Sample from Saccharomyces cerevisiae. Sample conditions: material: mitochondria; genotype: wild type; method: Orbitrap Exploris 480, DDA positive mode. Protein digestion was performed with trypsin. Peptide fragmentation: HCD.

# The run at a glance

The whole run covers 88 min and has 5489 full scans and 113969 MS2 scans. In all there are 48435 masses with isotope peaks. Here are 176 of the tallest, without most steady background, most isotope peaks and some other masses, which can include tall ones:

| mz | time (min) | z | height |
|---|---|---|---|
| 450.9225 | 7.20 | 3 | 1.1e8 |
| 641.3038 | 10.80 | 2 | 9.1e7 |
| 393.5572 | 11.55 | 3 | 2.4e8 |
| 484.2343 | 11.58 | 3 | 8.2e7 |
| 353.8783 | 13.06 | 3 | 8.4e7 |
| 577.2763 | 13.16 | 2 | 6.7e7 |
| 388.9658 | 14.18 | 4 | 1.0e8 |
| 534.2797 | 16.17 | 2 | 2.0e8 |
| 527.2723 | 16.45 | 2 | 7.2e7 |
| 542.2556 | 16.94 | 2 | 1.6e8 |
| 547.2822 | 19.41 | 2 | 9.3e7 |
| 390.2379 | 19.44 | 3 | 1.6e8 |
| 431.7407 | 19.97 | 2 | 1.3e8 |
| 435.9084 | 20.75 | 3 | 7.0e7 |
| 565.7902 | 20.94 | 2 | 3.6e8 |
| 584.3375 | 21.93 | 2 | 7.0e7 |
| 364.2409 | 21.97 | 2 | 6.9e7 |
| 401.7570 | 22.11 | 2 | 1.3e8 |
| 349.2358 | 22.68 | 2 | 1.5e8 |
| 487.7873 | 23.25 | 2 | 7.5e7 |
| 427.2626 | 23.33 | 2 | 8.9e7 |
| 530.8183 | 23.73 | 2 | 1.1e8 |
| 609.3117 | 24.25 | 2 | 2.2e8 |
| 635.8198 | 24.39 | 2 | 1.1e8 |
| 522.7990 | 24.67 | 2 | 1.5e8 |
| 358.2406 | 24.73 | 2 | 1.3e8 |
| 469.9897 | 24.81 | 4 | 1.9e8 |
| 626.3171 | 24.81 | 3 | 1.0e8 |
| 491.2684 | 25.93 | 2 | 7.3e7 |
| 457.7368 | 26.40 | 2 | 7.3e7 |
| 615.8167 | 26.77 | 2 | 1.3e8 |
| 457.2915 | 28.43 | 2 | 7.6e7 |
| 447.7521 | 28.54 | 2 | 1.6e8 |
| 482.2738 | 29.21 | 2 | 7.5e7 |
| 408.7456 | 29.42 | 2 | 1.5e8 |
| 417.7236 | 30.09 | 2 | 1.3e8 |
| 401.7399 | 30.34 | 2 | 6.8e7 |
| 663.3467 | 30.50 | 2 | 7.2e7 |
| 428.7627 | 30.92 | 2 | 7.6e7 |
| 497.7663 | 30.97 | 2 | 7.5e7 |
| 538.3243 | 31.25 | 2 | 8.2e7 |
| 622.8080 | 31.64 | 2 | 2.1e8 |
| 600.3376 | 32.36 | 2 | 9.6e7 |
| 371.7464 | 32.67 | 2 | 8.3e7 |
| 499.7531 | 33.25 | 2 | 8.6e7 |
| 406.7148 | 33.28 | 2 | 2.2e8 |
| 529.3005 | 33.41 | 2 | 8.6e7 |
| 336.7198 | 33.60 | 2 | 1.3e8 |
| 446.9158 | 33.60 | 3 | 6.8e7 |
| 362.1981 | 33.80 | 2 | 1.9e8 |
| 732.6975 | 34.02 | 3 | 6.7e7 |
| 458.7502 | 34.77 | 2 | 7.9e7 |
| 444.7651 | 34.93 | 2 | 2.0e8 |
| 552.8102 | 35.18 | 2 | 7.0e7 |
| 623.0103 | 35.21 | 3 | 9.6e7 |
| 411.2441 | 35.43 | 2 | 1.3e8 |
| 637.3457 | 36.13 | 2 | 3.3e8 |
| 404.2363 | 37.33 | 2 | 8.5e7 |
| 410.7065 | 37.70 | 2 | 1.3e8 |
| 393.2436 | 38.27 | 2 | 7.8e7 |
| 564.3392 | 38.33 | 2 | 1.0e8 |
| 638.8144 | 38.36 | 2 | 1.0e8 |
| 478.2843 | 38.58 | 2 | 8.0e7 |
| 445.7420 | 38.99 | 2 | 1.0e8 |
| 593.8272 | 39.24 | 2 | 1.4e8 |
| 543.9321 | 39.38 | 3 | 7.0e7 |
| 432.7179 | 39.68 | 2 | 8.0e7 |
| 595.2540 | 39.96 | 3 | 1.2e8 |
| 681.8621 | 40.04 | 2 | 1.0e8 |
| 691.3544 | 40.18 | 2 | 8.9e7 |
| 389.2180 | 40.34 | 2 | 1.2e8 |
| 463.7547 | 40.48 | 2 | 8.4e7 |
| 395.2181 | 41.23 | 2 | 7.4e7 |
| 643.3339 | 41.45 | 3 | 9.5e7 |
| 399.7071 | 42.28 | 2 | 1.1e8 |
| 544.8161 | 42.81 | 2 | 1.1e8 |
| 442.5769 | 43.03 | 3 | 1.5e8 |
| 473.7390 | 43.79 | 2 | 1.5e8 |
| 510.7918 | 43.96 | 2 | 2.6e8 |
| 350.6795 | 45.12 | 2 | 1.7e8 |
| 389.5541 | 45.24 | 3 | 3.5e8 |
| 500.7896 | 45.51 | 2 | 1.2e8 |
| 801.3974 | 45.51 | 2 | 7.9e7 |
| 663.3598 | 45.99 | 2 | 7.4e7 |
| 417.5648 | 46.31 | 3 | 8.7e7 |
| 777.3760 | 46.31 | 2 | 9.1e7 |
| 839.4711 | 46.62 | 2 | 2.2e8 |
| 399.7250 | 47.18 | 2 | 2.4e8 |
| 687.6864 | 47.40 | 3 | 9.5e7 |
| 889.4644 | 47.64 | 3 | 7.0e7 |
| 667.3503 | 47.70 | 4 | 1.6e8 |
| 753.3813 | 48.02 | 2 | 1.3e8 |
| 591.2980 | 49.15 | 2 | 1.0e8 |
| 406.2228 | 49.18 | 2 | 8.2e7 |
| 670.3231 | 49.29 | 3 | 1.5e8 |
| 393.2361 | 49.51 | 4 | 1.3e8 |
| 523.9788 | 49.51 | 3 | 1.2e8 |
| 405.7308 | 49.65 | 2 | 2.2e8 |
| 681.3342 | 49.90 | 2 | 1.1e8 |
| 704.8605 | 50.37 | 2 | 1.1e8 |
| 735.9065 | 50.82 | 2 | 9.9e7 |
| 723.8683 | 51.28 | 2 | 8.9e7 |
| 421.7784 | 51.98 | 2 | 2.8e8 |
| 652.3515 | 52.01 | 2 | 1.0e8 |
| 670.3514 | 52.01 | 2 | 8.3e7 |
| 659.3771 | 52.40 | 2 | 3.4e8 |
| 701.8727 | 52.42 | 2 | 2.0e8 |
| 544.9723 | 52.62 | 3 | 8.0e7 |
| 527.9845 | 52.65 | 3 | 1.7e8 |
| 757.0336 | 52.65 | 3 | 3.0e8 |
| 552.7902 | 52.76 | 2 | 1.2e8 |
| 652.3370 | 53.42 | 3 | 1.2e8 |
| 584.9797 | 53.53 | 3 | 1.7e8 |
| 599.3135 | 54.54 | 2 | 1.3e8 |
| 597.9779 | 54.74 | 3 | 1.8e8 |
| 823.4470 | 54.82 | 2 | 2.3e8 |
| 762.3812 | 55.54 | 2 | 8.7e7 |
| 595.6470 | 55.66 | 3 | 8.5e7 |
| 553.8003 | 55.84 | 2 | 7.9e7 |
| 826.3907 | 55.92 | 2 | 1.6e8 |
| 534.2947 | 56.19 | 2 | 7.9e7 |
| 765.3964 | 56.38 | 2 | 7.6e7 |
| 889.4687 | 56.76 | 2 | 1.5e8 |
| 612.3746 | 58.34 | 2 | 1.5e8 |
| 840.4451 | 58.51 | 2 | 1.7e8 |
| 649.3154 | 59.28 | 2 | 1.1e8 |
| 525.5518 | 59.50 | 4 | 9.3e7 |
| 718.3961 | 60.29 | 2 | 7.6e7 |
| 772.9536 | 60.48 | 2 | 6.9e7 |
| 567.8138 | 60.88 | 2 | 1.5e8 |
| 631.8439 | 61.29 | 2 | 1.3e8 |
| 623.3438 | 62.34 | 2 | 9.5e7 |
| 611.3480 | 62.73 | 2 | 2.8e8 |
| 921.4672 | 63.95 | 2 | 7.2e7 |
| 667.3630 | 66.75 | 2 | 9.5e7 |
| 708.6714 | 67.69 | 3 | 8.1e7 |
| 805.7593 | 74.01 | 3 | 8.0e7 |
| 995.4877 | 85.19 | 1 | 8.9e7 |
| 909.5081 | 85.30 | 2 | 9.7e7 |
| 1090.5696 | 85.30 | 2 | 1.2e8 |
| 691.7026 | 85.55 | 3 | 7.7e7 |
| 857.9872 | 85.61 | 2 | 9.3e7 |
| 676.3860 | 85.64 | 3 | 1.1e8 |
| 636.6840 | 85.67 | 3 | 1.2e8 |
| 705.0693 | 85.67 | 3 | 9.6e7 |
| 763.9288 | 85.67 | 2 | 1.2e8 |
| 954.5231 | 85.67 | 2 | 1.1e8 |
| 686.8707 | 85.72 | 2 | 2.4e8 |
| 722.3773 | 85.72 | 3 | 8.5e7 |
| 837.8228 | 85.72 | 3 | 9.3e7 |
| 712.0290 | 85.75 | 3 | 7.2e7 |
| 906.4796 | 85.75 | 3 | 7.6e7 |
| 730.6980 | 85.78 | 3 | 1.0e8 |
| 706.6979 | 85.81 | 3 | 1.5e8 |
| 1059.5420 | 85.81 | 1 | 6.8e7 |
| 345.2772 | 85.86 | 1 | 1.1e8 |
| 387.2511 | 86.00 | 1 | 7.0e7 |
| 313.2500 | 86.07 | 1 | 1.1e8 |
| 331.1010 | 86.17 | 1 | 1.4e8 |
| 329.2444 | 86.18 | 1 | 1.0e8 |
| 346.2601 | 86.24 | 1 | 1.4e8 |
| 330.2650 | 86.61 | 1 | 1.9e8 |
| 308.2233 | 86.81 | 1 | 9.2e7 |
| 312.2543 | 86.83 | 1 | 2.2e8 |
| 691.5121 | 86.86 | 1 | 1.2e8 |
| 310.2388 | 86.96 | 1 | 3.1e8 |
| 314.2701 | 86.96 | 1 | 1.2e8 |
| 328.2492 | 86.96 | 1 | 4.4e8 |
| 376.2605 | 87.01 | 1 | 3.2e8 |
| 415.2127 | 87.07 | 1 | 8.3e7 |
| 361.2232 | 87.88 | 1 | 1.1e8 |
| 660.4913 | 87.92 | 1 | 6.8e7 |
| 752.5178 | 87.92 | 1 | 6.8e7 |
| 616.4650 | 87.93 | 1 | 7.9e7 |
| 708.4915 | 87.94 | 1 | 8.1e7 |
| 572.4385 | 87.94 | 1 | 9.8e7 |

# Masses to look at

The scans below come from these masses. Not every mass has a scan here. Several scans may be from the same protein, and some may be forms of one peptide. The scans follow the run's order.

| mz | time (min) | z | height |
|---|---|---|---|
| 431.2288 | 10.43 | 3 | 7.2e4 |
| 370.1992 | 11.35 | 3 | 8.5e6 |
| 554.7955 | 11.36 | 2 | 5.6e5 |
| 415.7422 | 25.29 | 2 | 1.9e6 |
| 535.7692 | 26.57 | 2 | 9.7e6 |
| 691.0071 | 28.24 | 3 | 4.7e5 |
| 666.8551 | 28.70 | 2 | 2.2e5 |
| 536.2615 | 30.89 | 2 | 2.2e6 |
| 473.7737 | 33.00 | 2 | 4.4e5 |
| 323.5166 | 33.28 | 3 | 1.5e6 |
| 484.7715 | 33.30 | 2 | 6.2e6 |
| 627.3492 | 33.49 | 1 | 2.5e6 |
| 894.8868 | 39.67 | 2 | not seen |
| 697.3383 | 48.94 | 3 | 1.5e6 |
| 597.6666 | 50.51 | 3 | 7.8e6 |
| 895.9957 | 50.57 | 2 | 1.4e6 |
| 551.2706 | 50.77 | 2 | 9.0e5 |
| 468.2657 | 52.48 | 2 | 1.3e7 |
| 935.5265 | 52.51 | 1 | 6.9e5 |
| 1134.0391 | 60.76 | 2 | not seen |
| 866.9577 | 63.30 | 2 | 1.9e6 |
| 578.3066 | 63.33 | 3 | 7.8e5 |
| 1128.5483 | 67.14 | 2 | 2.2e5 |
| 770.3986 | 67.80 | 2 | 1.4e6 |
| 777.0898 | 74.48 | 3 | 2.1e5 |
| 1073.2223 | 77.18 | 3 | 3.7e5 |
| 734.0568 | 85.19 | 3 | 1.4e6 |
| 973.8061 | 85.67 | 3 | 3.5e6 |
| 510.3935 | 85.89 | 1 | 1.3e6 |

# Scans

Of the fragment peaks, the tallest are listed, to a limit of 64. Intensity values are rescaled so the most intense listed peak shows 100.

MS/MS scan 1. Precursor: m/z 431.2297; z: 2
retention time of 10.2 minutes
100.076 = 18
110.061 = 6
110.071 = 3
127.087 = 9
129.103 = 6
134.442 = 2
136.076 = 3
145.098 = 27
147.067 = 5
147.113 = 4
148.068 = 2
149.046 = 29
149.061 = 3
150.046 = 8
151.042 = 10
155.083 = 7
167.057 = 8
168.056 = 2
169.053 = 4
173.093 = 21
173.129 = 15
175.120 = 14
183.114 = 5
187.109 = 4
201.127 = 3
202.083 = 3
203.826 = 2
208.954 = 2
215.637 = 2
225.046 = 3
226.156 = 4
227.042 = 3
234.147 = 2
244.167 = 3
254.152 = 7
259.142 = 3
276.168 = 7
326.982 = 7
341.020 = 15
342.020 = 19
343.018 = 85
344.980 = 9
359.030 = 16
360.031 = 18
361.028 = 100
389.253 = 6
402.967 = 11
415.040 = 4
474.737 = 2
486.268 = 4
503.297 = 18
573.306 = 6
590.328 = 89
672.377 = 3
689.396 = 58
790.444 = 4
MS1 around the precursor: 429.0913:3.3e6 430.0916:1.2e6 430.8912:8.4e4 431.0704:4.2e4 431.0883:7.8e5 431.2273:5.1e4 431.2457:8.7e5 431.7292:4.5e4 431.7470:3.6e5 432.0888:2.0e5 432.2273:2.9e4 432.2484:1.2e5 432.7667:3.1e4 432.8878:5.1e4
Putative IDs: no confident match

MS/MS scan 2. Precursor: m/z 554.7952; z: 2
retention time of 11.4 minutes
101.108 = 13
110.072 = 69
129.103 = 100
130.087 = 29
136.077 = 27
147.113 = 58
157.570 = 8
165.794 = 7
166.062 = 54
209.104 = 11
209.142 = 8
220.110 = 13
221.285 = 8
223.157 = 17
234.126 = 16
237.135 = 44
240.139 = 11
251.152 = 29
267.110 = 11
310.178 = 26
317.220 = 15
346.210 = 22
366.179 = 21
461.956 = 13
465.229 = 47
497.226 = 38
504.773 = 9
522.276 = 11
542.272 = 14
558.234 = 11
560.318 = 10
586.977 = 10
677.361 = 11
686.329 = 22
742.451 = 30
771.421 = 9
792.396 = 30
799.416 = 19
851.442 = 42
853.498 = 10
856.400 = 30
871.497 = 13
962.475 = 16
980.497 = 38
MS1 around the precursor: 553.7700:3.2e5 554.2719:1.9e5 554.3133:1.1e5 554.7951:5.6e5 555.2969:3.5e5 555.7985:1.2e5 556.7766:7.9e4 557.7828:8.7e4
Putative IDs: {"KEGFSHLYK": "secure"}
Source protein: Mitochondrial 2-oxodicarboxylate carrier 1 (ODC1, Q03028)
Identified fragments: y1 (147.113) | y2 (310.178) | y4 (560.318) | y7 (851.442) | y8 (980.497) | b6 (686.329) | b7 (799.416) | b8 (962.475) | y1-H2O (129.103) | y1-NH3 (130.087) | b2-H2O (240.139) | a1 (101.108) | a7 (771.421) | H immonium (110.072) | Y immonium (136.077)

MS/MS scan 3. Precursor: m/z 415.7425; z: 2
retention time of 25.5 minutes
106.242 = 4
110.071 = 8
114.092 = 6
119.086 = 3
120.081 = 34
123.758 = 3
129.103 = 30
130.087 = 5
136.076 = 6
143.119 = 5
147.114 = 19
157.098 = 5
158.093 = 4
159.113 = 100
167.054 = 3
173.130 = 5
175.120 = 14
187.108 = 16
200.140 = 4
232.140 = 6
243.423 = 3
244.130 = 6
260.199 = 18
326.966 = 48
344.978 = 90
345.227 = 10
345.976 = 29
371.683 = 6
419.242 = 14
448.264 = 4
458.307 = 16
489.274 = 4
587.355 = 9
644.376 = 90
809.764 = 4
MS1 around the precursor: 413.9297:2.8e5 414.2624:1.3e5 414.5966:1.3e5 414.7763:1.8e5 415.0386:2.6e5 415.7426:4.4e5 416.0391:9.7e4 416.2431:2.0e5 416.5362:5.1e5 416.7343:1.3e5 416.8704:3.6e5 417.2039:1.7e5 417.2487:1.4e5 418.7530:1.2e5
Putative IDs: {"VSGLDIAR": "favoured"}
Source protein: Protein SBE22 (SBE22, P38814), if the peptide is right
Identified fragments: y1 (175.120) | y5 (587.355) | y6 (644.376) | b2 (187.108) | b3 (244.130) | y1-NH3 (158.093) | a2 (159.113)

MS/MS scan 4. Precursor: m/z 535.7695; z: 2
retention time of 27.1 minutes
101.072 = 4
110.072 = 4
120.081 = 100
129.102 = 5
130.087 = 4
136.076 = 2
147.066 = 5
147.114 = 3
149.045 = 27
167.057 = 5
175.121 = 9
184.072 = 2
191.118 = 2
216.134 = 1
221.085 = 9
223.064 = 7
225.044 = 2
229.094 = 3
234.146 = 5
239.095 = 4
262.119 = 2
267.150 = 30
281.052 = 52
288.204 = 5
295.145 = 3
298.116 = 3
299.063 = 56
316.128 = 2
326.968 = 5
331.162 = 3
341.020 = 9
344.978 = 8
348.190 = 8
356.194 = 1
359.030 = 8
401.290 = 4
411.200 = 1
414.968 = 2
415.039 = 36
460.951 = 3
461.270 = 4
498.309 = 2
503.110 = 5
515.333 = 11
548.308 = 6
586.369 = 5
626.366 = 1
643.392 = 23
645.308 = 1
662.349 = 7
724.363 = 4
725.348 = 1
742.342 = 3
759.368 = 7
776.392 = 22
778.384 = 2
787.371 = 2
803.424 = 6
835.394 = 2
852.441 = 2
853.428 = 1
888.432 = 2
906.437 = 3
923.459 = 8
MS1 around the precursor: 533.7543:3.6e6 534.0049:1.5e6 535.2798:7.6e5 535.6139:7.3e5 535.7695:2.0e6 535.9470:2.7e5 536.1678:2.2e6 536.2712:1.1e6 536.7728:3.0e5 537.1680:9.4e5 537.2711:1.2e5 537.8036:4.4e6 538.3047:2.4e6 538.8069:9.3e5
Putative IDs: {"FFNNSLNSK": "secure"}
Source protein: Large ribosomal subunit protein mL44 (MRPL3, P36516)
Identified fragments: y1 (147.114) | y2 (234.146) | y3 (348.190) | y4 (461.270) | y5 (548.308) | y6 (662.349) | y7 (776.392) | y8 (923.459) | b2 (295.145) | y1-H2O (129.102) | y1-NH3 (130.087) | y2-H2O (216.134) | y3-NH3 (331.162) | y7-NH3 (759.368) | y8-NH3 (906.437) | a2 (267.150) | internal NNS-H2O (298.116) | internal NNS (316.128) | F immonium (120.081)

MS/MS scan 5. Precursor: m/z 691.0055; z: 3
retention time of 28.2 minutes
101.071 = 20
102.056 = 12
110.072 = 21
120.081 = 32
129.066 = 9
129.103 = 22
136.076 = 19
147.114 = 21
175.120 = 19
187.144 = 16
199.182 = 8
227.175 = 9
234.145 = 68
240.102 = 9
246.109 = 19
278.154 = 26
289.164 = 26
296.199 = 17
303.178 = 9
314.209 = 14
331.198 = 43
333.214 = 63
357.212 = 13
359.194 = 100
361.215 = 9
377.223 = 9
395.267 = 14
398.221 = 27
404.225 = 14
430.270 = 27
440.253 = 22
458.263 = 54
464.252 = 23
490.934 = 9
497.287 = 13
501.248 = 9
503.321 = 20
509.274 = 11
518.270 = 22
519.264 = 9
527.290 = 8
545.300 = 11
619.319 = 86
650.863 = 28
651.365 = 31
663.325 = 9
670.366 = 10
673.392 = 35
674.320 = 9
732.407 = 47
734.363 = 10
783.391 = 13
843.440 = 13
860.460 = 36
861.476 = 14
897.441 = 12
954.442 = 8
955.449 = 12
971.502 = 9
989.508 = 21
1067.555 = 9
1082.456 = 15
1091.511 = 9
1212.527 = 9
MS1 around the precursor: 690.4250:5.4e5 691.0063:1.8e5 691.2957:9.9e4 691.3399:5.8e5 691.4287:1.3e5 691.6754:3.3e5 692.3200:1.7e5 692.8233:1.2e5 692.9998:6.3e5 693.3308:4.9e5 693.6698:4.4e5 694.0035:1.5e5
Putative IDs: {"LFHVN[Deamidated]GNNGQEQLTNTQR": "uncertain", "LFHVNGN[Deamidated]NGQEQLTNTQR": "outside chance", "LFHVNGNN[Deamidated]GQEQLTNTQR": "outside chance"}
Source protein: Uncharacterized mitochondrial carrier YPR011C (YPR011C, Q12251)
Identified fragments, assuming the first: y1 (175.120) | y2 (303.178) | y3 (404.225) | y4 (518.270) | y5 (619.319) | y6 (732.407) | y7 (860.460) | y8 (989.508) | b3 (398.221) | b4 (497.287) | b7 (783.391) | b9 (954.442) | y4-NH3 (501.248) | y7-NH3 (843.440) | y8-H2O (971.502) | Q immonium (101.071) | E immonium (102.056) | H immonium (110.072) | F immonium (120.081)

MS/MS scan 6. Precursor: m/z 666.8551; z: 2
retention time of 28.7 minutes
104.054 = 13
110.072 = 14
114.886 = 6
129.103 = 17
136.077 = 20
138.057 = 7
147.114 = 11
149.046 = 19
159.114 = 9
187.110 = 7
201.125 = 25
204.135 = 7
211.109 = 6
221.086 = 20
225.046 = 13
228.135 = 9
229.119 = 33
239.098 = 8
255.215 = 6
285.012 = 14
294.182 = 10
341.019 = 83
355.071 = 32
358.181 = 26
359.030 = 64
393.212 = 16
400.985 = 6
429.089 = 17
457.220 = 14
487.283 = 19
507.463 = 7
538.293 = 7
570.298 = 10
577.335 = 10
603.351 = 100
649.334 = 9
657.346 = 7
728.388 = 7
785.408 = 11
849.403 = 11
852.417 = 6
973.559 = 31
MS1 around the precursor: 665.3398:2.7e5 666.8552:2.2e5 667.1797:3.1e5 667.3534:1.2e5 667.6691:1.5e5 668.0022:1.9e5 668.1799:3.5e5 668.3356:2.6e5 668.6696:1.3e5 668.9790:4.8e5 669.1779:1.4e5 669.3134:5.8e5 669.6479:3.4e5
Putative IDs: {"DLMPGNKPYIGK": "secure"}
Source protein: Mitochondrial GTPase 1 (MTG1, Q03151)
Identified fragments: y1 (147.114) | y2 (204.135) | y5 (577.335) | y9 (973.559) | y9^2 (487.283) | b2 (229.119) | b4 (457.220) | y1-H2O (129.103) | y2-NH3 (187.110) | b2-H2O (211.109) | a2 (201.125) | M immonium (104.054) | Y immonium (136.077)

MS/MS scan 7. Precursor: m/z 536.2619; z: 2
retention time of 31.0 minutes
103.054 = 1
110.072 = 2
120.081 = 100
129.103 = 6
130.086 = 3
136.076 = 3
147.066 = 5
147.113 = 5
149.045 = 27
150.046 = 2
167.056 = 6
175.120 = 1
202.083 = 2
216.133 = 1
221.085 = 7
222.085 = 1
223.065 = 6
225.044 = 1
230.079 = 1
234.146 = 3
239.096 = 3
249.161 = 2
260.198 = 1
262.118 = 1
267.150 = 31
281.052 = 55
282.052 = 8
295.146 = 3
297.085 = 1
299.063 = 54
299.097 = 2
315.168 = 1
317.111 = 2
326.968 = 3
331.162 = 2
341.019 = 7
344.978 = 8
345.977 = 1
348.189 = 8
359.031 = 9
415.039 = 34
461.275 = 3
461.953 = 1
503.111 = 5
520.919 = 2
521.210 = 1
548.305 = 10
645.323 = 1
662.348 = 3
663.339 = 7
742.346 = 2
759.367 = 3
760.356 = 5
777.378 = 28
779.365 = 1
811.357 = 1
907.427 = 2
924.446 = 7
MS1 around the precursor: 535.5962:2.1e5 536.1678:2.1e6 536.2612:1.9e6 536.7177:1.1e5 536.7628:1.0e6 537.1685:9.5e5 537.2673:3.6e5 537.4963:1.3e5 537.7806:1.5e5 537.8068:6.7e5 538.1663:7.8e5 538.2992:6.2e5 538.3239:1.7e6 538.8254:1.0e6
Against scan 4, the neutral mass is about 0.98 Da heavier. The peaks in common include that scan's b2, y1, y2, y3, y4 and y5. Moved by the same mass: that scan's y6 to 663.339, y7 to 777.378, y8 to 924.446.
Putative IDs: {"FFNN[Deamidated]SLNSK": "favoured", "FFN[Deamidated]NSLNSK": "outside chance"}
Same sequence; the site is what is uncertain.
Source protein: Large ribosomal subunit protein mL44 (MRPL3, P36516)
Identified fragments, assuming the first: y1 (147.113) | y2 (234.146) | y3 (348.189) | y4 (461.275) | y5 (548.305) | y6 (663.339) | y7 (777.378) | y8 (924.446) | b2 (295.146) | y1-H2O (129.103) | y1-NH3 (130.086) | y2-H2O (216.133) | y3-NH3 (331.162) | y6-H2O (645.323) | y7-H2O (759.367) | y7-NH3 (760.356) | y8-NH3 (907.427) | a2 (267.150) | internal NS (202.083) | internal NN[Deamidated] (230.079) | internal FN (262.118) | internal SLN (315.168) | internal NN[Deamidated]S (317.111) | F immonium (120.081)

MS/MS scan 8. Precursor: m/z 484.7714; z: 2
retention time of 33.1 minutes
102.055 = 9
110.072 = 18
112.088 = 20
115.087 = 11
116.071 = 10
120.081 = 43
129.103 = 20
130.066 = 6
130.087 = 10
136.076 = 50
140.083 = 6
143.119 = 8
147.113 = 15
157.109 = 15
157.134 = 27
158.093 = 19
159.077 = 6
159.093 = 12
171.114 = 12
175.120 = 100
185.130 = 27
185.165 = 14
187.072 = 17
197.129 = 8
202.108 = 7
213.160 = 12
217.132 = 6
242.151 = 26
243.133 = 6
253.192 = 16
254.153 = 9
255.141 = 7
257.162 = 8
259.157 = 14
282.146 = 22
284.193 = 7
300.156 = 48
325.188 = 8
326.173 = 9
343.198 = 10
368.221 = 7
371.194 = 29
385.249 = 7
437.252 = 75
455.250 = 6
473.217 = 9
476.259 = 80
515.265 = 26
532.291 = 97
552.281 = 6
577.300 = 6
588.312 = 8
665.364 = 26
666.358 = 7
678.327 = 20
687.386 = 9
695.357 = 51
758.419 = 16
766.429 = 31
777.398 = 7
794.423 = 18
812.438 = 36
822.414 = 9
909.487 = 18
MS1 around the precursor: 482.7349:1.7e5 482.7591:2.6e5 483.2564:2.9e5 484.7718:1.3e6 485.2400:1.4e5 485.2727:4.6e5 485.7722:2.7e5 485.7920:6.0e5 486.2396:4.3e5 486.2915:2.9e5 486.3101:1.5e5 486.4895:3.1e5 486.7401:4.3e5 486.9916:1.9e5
Putative IDs: {"RFLDYVR": "secure"}
Source protein: Pyruvate dehydrogenase complex protein X component, mitochondrial (PDX1, P16451)
Identified fragments: y1 (175.120) | y3 (437.252) | y4 (552.281) | y5 (665.364) | y6 (812.438) | b4 (532.291) | b5 (695.357) | b6 (794.423) | y1-H2O (157.109) | y1-NH3 (158.093) | y2-NH3 (257.162) | b4-NH3 (515.265) | b5-NH3 (678.327) | b6-NH3 (777.398) | a6 (766.429) | precursor-NH3^2 (476.259) | R-NH3 immonium (112.088) | F immonium (120.081) | Y immonium (136.076)

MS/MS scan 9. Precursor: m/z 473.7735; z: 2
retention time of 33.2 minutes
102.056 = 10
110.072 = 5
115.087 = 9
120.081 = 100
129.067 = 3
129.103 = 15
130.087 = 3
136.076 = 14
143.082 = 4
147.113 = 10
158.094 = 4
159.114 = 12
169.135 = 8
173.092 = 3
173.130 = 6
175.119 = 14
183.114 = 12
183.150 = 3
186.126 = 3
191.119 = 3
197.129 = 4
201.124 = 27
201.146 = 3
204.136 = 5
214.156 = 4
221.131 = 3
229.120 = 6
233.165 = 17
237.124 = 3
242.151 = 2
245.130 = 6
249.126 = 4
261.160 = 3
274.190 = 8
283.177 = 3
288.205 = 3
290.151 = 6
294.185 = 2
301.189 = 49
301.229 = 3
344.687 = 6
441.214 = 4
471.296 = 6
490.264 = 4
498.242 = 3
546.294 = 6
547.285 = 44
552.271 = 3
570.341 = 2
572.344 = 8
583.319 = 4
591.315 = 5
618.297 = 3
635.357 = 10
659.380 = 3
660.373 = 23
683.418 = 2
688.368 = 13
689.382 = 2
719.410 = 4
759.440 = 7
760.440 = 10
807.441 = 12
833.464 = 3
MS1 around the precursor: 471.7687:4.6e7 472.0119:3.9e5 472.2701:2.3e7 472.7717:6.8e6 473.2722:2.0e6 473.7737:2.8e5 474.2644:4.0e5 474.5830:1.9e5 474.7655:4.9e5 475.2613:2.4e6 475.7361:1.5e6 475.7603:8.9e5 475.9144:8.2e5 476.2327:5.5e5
Putative IDs: no peptide assigned

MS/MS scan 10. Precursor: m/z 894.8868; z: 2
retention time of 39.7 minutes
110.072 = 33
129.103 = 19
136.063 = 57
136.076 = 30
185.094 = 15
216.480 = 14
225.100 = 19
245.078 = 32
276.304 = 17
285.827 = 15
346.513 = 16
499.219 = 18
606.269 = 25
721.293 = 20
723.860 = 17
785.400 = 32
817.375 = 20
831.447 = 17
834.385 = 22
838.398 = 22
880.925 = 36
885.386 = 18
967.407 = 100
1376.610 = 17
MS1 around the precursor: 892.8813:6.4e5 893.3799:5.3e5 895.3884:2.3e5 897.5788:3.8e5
Putative IDs: {"EDIDTTFPQDQHDID": "uncertain"}
Source protein: Uncharacterized protein YLR283W, mitochondrial (YLR283W, Q05867), if the peptide is right
Identified fragments: y4 (499.219) | y8 (967.407) | b2 (245.078) | internal PQDQHD (721.293) | H immonium (110.072)

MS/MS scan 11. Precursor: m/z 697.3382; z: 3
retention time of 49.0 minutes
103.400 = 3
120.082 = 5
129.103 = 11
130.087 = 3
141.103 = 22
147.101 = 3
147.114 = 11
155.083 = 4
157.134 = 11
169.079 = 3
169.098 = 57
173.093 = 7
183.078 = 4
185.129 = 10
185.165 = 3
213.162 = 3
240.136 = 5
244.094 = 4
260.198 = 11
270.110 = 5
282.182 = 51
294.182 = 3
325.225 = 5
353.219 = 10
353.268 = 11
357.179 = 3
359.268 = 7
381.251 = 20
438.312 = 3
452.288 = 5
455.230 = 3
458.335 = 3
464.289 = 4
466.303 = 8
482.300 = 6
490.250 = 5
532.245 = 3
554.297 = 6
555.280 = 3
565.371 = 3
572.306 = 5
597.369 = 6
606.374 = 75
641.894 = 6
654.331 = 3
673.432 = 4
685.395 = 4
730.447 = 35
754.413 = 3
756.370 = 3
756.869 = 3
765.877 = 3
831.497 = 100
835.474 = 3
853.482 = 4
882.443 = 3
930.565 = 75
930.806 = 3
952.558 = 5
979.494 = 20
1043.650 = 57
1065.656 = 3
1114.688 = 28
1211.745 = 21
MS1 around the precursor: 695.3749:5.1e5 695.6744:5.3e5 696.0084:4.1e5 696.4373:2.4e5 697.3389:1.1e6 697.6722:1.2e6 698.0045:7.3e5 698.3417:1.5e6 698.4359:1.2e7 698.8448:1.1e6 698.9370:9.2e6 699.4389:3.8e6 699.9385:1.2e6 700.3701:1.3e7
Putative IDs: {"EASSSVQM[Oxidation]FKPPEFSQFK": "probable"}
Source protein: Mitochondrial import inner membrane translocase subunit TIM18 (TIM18, Q08749)
Identified fragments: y1 (147.114) | y2 (294.182) | y7 (882.443) | y8 (979.494) | y8^2 (490.250) | y9^2 (554.297) | y1-H2O (129.103) | y1-NH3 (130.087) | y12-H2O^2 (756.370) | y12-NH3^2 (756.869) | b2-H2O (183.078) | b3-H2O (270.110) | a2 (173.093) | F immonium (120.082)

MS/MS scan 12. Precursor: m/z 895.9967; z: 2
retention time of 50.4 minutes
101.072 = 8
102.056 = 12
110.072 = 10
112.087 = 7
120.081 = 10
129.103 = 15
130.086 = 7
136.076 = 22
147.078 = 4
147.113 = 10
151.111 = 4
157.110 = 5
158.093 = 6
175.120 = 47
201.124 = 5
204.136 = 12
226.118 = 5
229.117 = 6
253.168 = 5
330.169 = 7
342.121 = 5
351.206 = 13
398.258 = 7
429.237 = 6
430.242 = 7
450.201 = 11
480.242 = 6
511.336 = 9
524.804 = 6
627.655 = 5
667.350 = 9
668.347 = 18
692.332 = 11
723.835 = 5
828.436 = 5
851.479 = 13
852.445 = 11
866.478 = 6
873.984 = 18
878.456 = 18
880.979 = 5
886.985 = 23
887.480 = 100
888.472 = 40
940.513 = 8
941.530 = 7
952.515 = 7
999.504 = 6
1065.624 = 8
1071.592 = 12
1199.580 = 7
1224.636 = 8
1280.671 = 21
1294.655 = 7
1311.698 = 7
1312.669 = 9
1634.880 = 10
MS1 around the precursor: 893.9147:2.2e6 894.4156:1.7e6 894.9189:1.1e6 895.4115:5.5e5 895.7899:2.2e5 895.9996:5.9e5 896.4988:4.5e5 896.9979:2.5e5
Putative IDs: {"RLQLPNELTYSTLSR": "probable"}
Source protein: Large ribosomal subunit protein mL44 (MRPL3, P36516)
Identified fragments: y1 (175.120) | y8 (940.513) | y11 (1280.671) | y14 (1634.880) | b3 (398.258) | b4 (511.336) | b7 (851.479) | b9 (1065.624) | y1-H2O (157.110) | y1-NH3 (158.093) | b2-NH3 (253.168) | b9-NH3^2 (524.804) | precursor-H2O^2 (886.985) | precursor-NH3^2 (887.480) | internal LS (201.124) | Q immonium (101.072) | E immonium (102.056) | R-NH3 immonium (112.087) | Y immonium (136.076)

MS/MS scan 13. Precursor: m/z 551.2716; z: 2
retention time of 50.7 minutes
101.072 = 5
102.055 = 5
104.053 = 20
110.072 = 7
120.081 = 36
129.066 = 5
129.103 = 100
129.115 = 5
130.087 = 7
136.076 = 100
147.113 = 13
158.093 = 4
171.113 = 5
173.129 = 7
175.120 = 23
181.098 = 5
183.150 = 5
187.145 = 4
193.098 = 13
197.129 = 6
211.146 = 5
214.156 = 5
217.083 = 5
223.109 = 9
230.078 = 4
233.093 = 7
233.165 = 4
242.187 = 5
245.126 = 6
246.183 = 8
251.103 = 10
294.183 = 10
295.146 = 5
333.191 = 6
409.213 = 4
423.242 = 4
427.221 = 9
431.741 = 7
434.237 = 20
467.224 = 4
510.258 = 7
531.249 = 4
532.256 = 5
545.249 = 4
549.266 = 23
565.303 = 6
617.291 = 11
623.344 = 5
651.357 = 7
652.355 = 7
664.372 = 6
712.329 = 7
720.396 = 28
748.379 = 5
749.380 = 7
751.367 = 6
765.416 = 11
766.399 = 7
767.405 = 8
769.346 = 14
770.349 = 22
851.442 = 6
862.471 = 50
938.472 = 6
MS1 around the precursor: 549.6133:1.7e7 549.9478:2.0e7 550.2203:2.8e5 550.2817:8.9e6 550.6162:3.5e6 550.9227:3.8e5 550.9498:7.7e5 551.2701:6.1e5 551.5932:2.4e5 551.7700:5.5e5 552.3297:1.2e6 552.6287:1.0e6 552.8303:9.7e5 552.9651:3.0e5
Putative IDs: {"YSMPLTDFK": "secure"}
Source protein: Mitochondrial GTPase 1 (MTG1, Q03151)
Identified fragments: y1 (147.113) | y2 (294.183) | y3 (409.213) | y4 (510.258) | y5 (623.344) | y6 (720.396) | y7 (851.442) | y8 (938.472) | b2 (251.103) | y1-H2O (129.103) | y1-NH3 (130.087) | b2-H2O (233.093) | a2 (223.109) | internal PLTD (427.221) | M immonium (104.053) | F immonium (120.081) | Y immonium (136.076)

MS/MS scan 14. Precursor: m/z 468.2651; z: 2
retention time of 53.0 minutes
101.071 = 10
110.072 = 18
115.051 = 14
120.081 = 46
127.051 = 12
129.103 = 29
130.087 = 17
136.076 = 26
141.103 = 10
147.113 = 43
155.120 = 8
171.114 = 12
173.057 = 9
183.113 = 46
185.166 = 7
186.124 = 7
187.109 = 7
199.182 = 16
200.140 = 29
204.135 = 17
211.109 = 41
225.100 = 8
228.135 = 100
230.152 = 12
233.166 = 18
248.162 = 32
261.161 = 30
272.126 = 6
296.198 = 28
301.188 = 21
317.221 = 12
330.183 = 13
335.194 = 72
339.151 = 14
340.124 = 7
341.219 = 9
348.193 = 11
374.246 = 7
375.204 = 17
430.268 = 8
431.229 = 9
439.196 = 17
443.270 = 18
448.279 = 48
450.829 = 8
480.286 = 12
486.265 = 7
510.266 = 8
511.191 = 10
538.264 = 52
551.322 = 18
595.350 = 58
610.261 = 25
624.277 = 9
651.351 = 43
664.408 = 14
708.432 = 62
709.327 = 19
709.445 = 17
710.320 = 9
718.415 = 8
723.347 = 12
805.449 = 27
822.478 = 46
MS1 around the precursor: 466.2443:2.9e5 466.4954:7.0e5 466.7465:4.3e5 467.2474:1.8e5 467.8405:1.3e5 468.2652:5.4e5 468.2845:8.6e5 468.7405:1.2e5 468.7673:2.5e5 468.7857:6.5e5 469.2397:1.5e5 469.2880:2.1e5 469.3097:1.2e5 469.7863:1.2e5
Putative IDs: {"GDVLAYLGK": "probable"}
Source protein: Pyruvate dehydrogenase complex protein X component, mitochondrial (PDX1, P16451)
Identified fragments: y1 (147.113) | y2 (204.135) | y3 (317.221) | y4 (480.286) | y5 (551.322) | y6 (664.408) | b2 (173.057) | b3 (272.126) | y1-H2O (129.103) | y1-NH3 (130.087) | y2-H2O (186.124) | y2-NH3 (187.109) | Y immonium (136.076)

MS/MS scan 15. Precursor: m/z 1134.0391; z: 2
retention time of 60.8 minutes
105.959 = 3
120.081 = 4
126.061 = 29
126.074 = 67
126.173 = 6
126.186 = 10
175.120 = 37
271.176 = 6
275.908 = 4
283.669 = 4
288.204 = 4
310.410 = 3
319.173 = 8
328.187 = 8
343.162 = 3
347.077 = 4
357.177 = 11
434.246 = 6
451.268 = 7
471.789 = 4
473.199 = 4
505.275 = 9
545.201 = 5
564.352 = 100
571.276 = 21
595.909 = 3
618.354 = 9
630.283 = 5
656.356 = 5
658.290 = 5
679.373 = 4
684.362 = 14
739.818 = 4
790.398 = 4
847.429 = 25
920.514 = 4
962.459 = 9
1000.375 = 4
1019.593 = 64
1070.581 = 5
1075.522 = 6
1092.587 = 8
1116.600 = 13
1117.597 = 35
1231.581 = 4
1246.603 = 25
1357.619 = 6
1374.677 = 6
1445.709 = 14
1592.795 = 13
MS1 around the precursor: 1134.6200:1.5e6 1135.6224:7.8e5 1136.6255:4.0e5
Putative IDs: {"FANDNLFAQGNIDNDLSVSGR": "secure"}
Source protein: Mitochondrial import receptor subunit TOM40 (TOM40, P23644)
Identified fragments: y1 (175.120) | y3 (319.173) | y5 (505.275) | y6 (618.354) | y8 (847.429) | y9 (962.459) | y10 (1075.522) | y12 (1246.603) | y13 (1374.677) | y14 (1445.709) | y15 (1592.795) | y13-NH3 (1357.619) | b5-NH3 (545.201) | b6-NH3 (658.290) | internal DNL (343.162) | F immonium (120.081)

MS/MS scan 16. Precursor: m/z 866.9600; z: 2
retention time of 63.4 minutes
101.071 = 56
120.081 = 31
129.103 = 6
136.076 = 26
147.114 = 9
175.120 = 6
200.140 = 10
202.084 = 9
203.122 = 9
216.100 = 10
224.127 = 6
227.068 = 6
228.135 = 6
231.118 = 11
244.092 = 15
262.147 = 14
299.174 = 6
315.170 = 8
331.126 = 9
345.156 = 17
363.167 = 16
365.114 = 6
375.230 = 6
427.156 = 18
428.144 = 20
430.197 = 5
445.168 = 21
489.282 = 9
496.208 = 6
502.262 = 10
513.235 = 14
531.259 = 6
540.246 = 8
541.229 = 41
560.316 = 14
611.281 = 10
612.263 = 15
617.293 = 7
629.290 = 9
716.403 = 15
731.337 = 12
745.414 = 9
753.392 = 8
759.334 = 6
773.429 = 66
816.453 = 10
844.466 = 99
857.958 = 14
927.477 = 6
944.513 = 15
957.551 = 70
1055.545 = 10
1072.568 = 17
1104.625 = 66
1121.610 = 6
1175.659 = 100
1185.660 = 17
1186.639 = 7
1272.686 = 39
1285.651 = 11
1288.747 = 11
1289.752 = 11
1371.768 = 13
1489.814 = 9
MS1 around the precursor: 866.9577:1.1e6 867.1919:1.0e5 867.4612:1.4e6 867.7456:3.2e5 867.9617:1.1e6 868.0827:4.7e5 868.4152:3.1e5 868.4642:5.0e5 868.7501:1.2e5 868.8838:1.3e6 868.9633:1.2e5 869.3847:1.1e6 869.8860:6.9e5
Putative IDs: {"QDSNIAFLAGGVAGAVSR": "secure"}
Source protein: Uncharacterized mitochondrial carrier YPR011C (YPR011C, Q12251)
Identified fragments: y1 (175.120) | y2 (262.147) | y5 (489.282) | y6 (560.316) | y8 (716.403) | y9 (773.429) | y10 (844.466) | y11 (957.551) | y12 (1104.625) | y13 (1175.659) | y14 (1288.747) | y16 (1489.814) | y16^2 (745.414) | b2 (244.092) | b3 (331.126) | b4 (445.168) | b6 (629.290) | b2-NH3 (227.068) | b4-H2O (427.156) | b4-NH3 (428.144) | b5-H2O (540.246) | b5-NH3 (541.229) | b6-H2O (611.281) | b6-NH3 (612.263) | b7-NH3 (759.334) | a1 (101.071) | a2 (216.100) | precursor-H2O^2 (857.958) | internal NI-CO (200.140) | internal SN (202.084) | internal NI (228.135) | internal NIA (299.174) | internal SNI (315.170) | internal DSNI (430.197) | F immonium (120.081) | y14 13C (1289.752)

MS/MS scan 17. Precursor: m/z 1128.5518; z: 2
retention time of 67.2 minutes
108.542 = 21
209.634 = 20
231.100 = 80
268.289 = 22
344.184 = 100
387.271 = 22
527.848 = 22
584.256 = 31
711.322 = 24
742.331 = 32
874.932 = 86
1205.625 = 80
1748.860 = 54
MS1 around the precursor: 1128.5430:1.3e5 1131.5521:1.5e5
Putative IDs: {"TELYPGSTNSPTNDIYDVLR isolated at M+1": "probable"}
Source protein: Mitochondrial GTPase 1 (MTG1, Q03151)
Identified fragments: y3 (387.271) | y10 (1205.625) | y16 (1748.860) | y16^2 (874.932) | b2 (231.100) | b3 (344.184)

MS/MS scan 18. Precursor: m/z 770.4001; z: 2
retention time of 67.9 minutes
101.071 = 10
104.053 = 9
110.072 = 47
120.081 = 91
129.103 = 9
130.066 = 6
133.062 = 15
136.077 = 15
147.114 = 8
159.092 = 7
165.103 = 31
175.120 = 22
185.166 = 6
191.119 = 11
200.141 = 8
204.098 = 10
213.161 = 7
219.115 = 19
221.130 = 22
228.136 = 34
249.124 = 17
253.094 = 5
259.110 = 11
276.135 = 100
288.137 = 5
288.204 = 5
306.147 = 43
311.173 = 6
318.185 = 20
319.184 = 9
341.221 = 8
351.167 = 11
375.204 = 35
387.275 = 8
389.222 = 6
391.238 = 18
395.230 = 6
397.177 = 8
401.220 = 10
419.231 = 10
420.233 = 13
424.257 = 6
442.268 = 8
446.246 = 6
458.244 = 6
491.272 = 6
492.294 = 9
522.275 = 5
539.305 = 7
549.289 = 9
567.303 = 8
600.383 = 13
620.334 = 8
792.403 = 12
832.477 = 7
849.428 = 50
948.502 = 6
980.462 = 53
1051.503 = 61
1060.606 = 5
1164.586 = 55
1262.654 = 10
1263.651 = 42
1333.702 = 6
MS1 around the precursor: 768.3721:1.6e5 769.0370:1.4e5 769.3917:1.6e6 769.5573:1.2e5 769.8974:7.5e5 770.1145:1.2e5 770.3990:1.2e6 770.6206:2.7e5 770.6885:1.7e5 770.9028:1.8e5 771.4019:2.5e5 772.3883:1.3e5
Putative IDs: {"FQVLAMGGNELGFR isolated at M+1": "secure"}
Source protein: Uncharacterized mitochondrial carrier YPR011C (YPR011C, Q12251)
Identified fragments: y1 (175.120) | y4 (492.294) | y7 (792.403) | y8 (849.428) | y9 (980.462) | y10 (1051.503) | y11 (1164.586) | y12 (1263.651) | b2 (276.135) | b3 (375.204) | b2-NH3 (259.110) | internal VL-CO (185.166) | internal QV-CO (200.141) | internal VL (213.161) | internal QV (228.136) | internal LGF (318.185) | internal QVL (341.221) | Q immonium (101.071) | M immonium (104.053) | F immonium (120.081)

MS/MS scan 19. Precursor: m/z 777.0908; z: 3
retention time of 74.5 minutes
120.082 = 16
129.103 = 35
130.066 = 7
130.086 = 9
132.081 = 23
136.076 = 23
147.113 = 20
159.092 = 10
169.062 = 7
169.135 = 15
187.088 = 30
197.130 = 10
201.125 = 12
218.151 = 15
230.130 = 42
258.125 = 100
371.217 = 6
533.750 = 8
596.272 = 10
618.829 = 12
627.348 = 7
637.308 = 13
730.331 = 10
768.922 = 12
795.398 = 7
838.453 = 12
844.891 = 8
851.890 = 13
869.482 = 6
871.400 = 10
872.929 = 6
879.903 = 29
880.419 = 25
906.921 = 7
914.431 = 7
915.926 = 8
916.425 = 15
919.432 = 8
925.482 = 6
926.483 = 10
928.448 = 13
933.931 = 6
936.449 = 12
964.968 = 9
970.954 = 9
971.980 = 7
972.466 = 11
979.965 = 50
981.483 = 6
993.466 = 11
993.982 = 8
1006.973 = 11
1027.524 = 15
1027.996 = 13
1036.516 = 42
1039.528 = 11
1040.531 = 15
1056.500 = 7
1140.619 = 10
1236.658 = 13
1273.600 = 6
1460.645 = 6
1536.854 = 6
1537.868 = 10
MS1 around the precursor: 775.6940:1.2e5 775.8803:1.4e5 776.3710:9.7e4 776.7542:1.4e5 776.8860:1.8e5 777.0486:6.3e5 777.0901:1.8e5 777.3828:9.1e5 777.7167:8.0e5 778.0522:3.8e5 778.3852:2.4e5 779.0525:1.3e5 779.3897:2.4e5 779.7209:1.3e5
Putative IDs: {"KYNWSLPSVLLVYREEGFK isolated at M+1": "probable"}
Source protein: Mitochondrial 2-oxodicarboxylate carrier 1 (ODC1, Q03028)
Identified fragments: y1 (147.113) | y7 (928.448) | y8 (1027.524) | y9 (1140.619) | y10^2 (627.348) | y13 (1536.854) | y13^2 (768.922) | y1-H2O (129.103) | y1-NH3 (130.086) | y10-NH3 (1236.658) | y10-NH3^2 (618.829) | F immonium (120.082) | Y immonium (136.076) | W immonium (159.092) | y13 13C (1537.868)

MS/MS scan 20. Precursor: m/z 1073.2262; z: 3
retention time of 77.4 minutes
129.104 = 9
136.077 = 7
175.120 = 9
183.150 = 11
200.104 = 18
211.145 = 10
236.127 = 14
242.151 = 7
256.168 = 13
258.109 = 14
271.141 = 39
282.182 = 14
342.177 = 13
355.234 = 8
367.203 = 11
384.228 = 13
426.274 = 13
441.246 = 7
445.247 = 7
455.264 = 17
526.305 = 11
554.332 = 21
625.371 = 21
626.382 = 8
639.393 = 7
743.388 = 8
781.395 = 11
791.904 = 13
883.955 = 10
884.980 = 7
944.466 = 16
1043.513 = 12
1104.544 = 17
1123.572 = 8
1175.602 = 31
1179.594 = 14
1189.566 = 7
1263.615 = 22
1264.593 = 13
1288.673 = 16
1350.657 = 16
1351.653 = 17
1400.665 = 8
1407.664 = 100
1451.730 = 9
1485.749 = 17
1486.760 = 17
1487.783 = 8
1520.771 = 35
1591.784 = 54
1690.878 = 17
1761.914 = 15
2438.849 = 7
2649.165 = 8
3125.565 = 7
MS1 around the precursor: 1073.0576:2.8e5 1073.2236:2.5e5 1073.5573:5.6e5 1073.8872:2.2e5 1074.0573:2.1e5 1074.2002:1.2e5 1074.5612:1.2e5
Putative IDs: {"ILKDEGSKDVDVGEPIAYIADVDDDLATIK": "uncertain"}
Source protein: Pyruvate dehydrogenase complex protein X component, mitochondrial (PDX1, P16451), if the peptide is right
Identified fragments: y10 (1104.544) | y11 (1175.602) | y12 (1288.673) | y13 (1451.730) | b7 (743.388) | b14 (1485.749) | b15^2 (791.904) | b17^2 (883.955) | y1-H2O (129.104) | Y immonium (136.077) | b14 13C (1486.760)

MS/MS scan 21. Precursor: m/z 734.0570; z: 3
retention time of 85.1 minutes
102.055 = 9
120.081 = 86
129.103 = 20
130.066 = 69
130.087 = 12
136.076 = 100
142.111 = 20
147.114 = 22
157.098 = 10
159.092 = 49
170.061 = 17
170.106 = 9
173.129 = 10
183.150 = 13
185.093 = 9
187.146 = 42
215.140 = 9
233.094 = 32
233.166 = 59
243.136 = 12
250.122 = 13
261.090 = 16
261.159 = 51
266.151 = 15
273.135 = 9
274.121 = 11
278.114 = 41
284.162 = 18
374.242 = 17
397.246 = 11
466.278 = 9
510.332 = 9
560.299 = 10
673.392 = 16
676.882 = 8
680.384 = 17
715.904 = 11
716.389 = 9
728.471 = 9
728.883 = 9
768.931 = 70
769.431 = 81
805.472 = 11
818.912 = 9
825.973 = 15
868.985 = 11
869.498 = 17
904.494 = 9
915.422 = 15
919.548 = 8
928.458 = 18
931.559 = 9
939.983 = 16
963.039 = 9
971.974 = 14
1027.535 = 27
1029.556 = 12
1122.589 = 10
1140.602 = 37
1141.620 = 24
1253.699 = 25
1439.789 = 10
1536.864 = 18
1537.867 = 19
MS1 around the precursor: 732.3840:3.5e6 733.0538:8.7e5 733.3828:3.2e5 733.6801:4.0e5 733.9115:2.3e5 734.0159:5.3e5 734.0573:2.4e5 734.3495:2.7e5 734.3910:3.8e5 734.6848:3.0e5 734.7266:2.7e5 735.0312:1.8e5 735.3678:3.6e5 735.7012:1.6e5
Putative IDs: {"YNWSLPSVLLVYREEGFK": "secure"}
Source protein: Mitochondrial 2-oxodicarboxylate carrier 1 (ODC1, Q03028)
Identified fragments: y1 (147.114) | y7 (928.458) | y8 (1027.535) | y9 (1140.602) | y10 (1253.699) | y11^2 (676.882) | y12 (1439.789) | y13 (1536.864) | y13^2 (768.931) | y15^2 (868.985) | b2 (278.114) | y1-H2O (129.103) | y1-NH3 (130.087) | y9-H2O (1122.589) | b2-NH3 (261.090) | a2 (250.122) | internal PS-CO (157.098) | internal PS (185.093) | internal PSV-H2O (266.151) | internal WS (274.121) | internal PSV (284.162) | internal LPSV (397.246) | internal PSVLL (510.332) | E immonium (102.055) | F immonium (120.081) | Y immonium (136.076) | W immonium (159.092) | y13^2 13C (769.431) | y13 13C (1537.867)

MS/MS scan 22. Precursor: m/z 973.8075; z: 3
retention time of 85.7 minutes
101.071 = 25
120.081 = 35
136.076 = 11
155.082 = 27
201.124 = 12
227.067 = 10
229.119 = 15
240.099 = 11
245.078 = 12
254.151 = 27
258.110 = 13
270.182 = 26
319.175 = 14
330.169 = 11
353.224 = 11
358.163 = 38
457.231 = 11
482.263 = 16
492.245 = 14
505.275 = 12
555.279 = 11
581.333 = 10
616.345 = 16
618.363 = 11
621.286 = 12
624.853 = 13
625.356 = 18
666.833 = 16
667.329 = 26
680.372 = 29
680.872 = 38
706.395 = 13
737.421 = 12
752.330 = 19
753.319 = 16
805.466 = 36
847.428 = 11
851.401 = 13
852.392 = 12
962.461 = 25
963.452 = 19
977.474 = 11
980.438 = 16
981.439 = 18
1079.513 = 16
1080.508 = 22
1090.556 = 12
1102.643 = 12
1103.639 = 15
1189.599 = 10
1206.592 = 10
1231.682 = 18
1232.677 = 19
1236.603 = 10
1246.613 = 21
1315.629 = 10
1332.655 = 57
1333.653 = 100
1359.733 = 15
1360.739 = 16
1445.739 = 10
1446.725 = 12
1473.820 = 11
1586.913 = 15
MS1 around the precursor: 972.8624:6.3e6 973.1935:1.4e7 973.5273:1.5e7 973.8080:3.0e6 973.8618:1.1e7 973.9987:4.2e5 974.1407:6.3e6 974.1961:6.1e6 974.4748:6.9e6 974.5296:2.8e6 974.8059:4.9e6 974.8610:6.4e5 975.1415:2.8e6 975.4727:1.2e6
Against scan 15, the neutral mass is about 652.34 Da heavier. Recurring here: that scan's y3, y5, y6, y8, y9 and y12.
Putative IDs: {"YAFSALFANDNLFAQGNIDNDLSVSGR": "probable"}
Source protein: Mitochondrial import receptor subunit TOM40 (TOM40, P23644)
Identified fragments: y3 (319.175) | y5 (505.275) | y6 (618.363) | y8 (847.428) | y9 (962.461) | y11 (1189.599) | y12 (1246.613) | Q immonium (101.071) | F immonium (120.081) | Y immonium (136.076)

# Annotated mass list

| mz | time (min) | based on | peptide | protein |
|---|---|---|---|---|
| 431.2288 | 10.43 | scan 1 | unknown | - |
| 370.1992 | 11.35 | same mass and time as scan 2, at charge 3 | KEGFSHLYK | ODC1 |
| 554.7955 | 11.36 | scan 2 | KEGFSHLYK | ODC1 |
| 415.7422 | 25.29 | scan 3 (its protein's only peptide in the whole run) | VSGLDIAR (uncertain) | SBE22, if the peptide is right (rests on one peptide) |
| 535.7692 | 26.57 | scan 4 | FFNNSLNSK | MRPL3 |
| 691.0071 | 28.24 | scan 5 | LFHVN[Deamidated]GNNGQEQLTNTQR (uncertain) | YPR011C |
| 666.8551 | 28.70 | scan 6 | DLMPGNKPYIGK | MTG1 |
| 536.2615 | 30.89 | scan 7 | FFNN[Deamidated]SLNSK (site uncertain) | MRPL3 |
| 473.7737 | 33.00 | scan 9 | unknown | - |
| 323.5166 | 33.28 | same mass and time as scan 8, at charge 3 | RFLDYVR | PDX1 |
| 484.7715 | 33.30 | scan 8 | RFLDYVR | PDX1 |
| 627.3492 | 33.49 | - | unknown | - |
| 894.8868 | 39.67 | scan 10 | EDIDTTFPQDQHDID (uncertain) | YLR283W, if the peptide is right |
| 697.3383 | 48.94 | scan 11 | EASSSVQM[Oxidation]FKPPEFSQFK | TIM18 |
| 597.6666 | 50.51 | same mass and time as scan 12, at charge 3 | RLQLPNELTYSTLSR | MRPL3 |
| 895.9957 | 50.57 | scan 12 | RLQLPNELTYSTLSR | MRPL3 |
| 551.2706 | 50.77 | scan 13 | YSMPLTDFK | MTG1 |
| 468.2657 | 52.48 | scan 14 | GDVLAYLGK | PDX1 |
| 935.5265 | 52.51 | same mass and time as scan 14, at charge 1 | GDVLAYLGK | PDX1 |
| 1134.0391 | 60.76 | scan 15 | FANDNLFAQGNIDNDLSVSGR | TOM40 |
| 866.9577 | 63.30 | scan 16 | QDSNIAFLAGGVAGAVSR | YPR011C |
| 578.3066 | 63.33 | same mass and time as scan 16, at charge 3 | QDSNIAFLAGGVAGAVSR | YPR011C |
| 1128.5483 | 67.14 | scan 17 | TELYPGSTNSPTNDIYDVLR isolated at M+1 | MTG1 |
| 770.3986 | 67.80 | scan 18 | FQVLAMGGNELGFR isolated at M+1 | YPR011C |
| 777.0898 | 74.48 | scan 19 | KYNWSLPSVLLVYREEGFK isolated at M+1 | ODC1 |
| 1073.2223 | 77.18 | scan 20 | ILKDEGSKDVDVGEPIAYIADVDDDLATIK (uncertain) | PDX1, if the peptide is right |
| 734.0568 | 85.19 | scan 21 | YNWSLPSVLLVYREEGFK | ODC1 |
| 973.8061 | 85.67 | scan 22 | YAFSALFANDNLFAQGNIDNDLSVSGR | TOM40 |
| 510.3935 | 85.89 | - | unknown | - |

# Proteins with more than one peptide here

- Scans 2, 19 and 21: 3 peptides of Mitochondrial 2-oxodicarboxylate carrier 1 (ODC1, Q03028). These scans cover residues 74-82 and 252-270 of its 310 residues.
- Scans 4, 7 and 12: 2 peptides of Large ribosomal subunit protein mL44 (MRPL3, P36516). These scans cover residues 104-118 and 231-239 of its 390 residues.
- Scans 5, 16 and 18: 3 peptides of Uncharacterized mitochondrial carrier YPR011C (YPR011C, Q12251). These scans cover residues 20-37, 108-125 and 261-274 of its 326 residues.
- Scans 6, 13 and 17: 3 peptides of Mitochondrial GTPase 1 (MTG1, Q03151). These scans cover residues 27-35, 92-103 and 274-293 of its 367 residues.
- Scans 8 and 14: 2 peptides of Pyruvate dehydrogenase complex protein X component, mitochondrial (PDX1, P16451). These scans cover residues 204-212 and 399-405 of its 410 residues. Scan 20 may belong here too.
- Scans 15 and 22: 2 peptides of Mitochondrial import receptor subunit TOM40 (TOM40, P23644). These scans cover residues 114-140 of its 387 residues.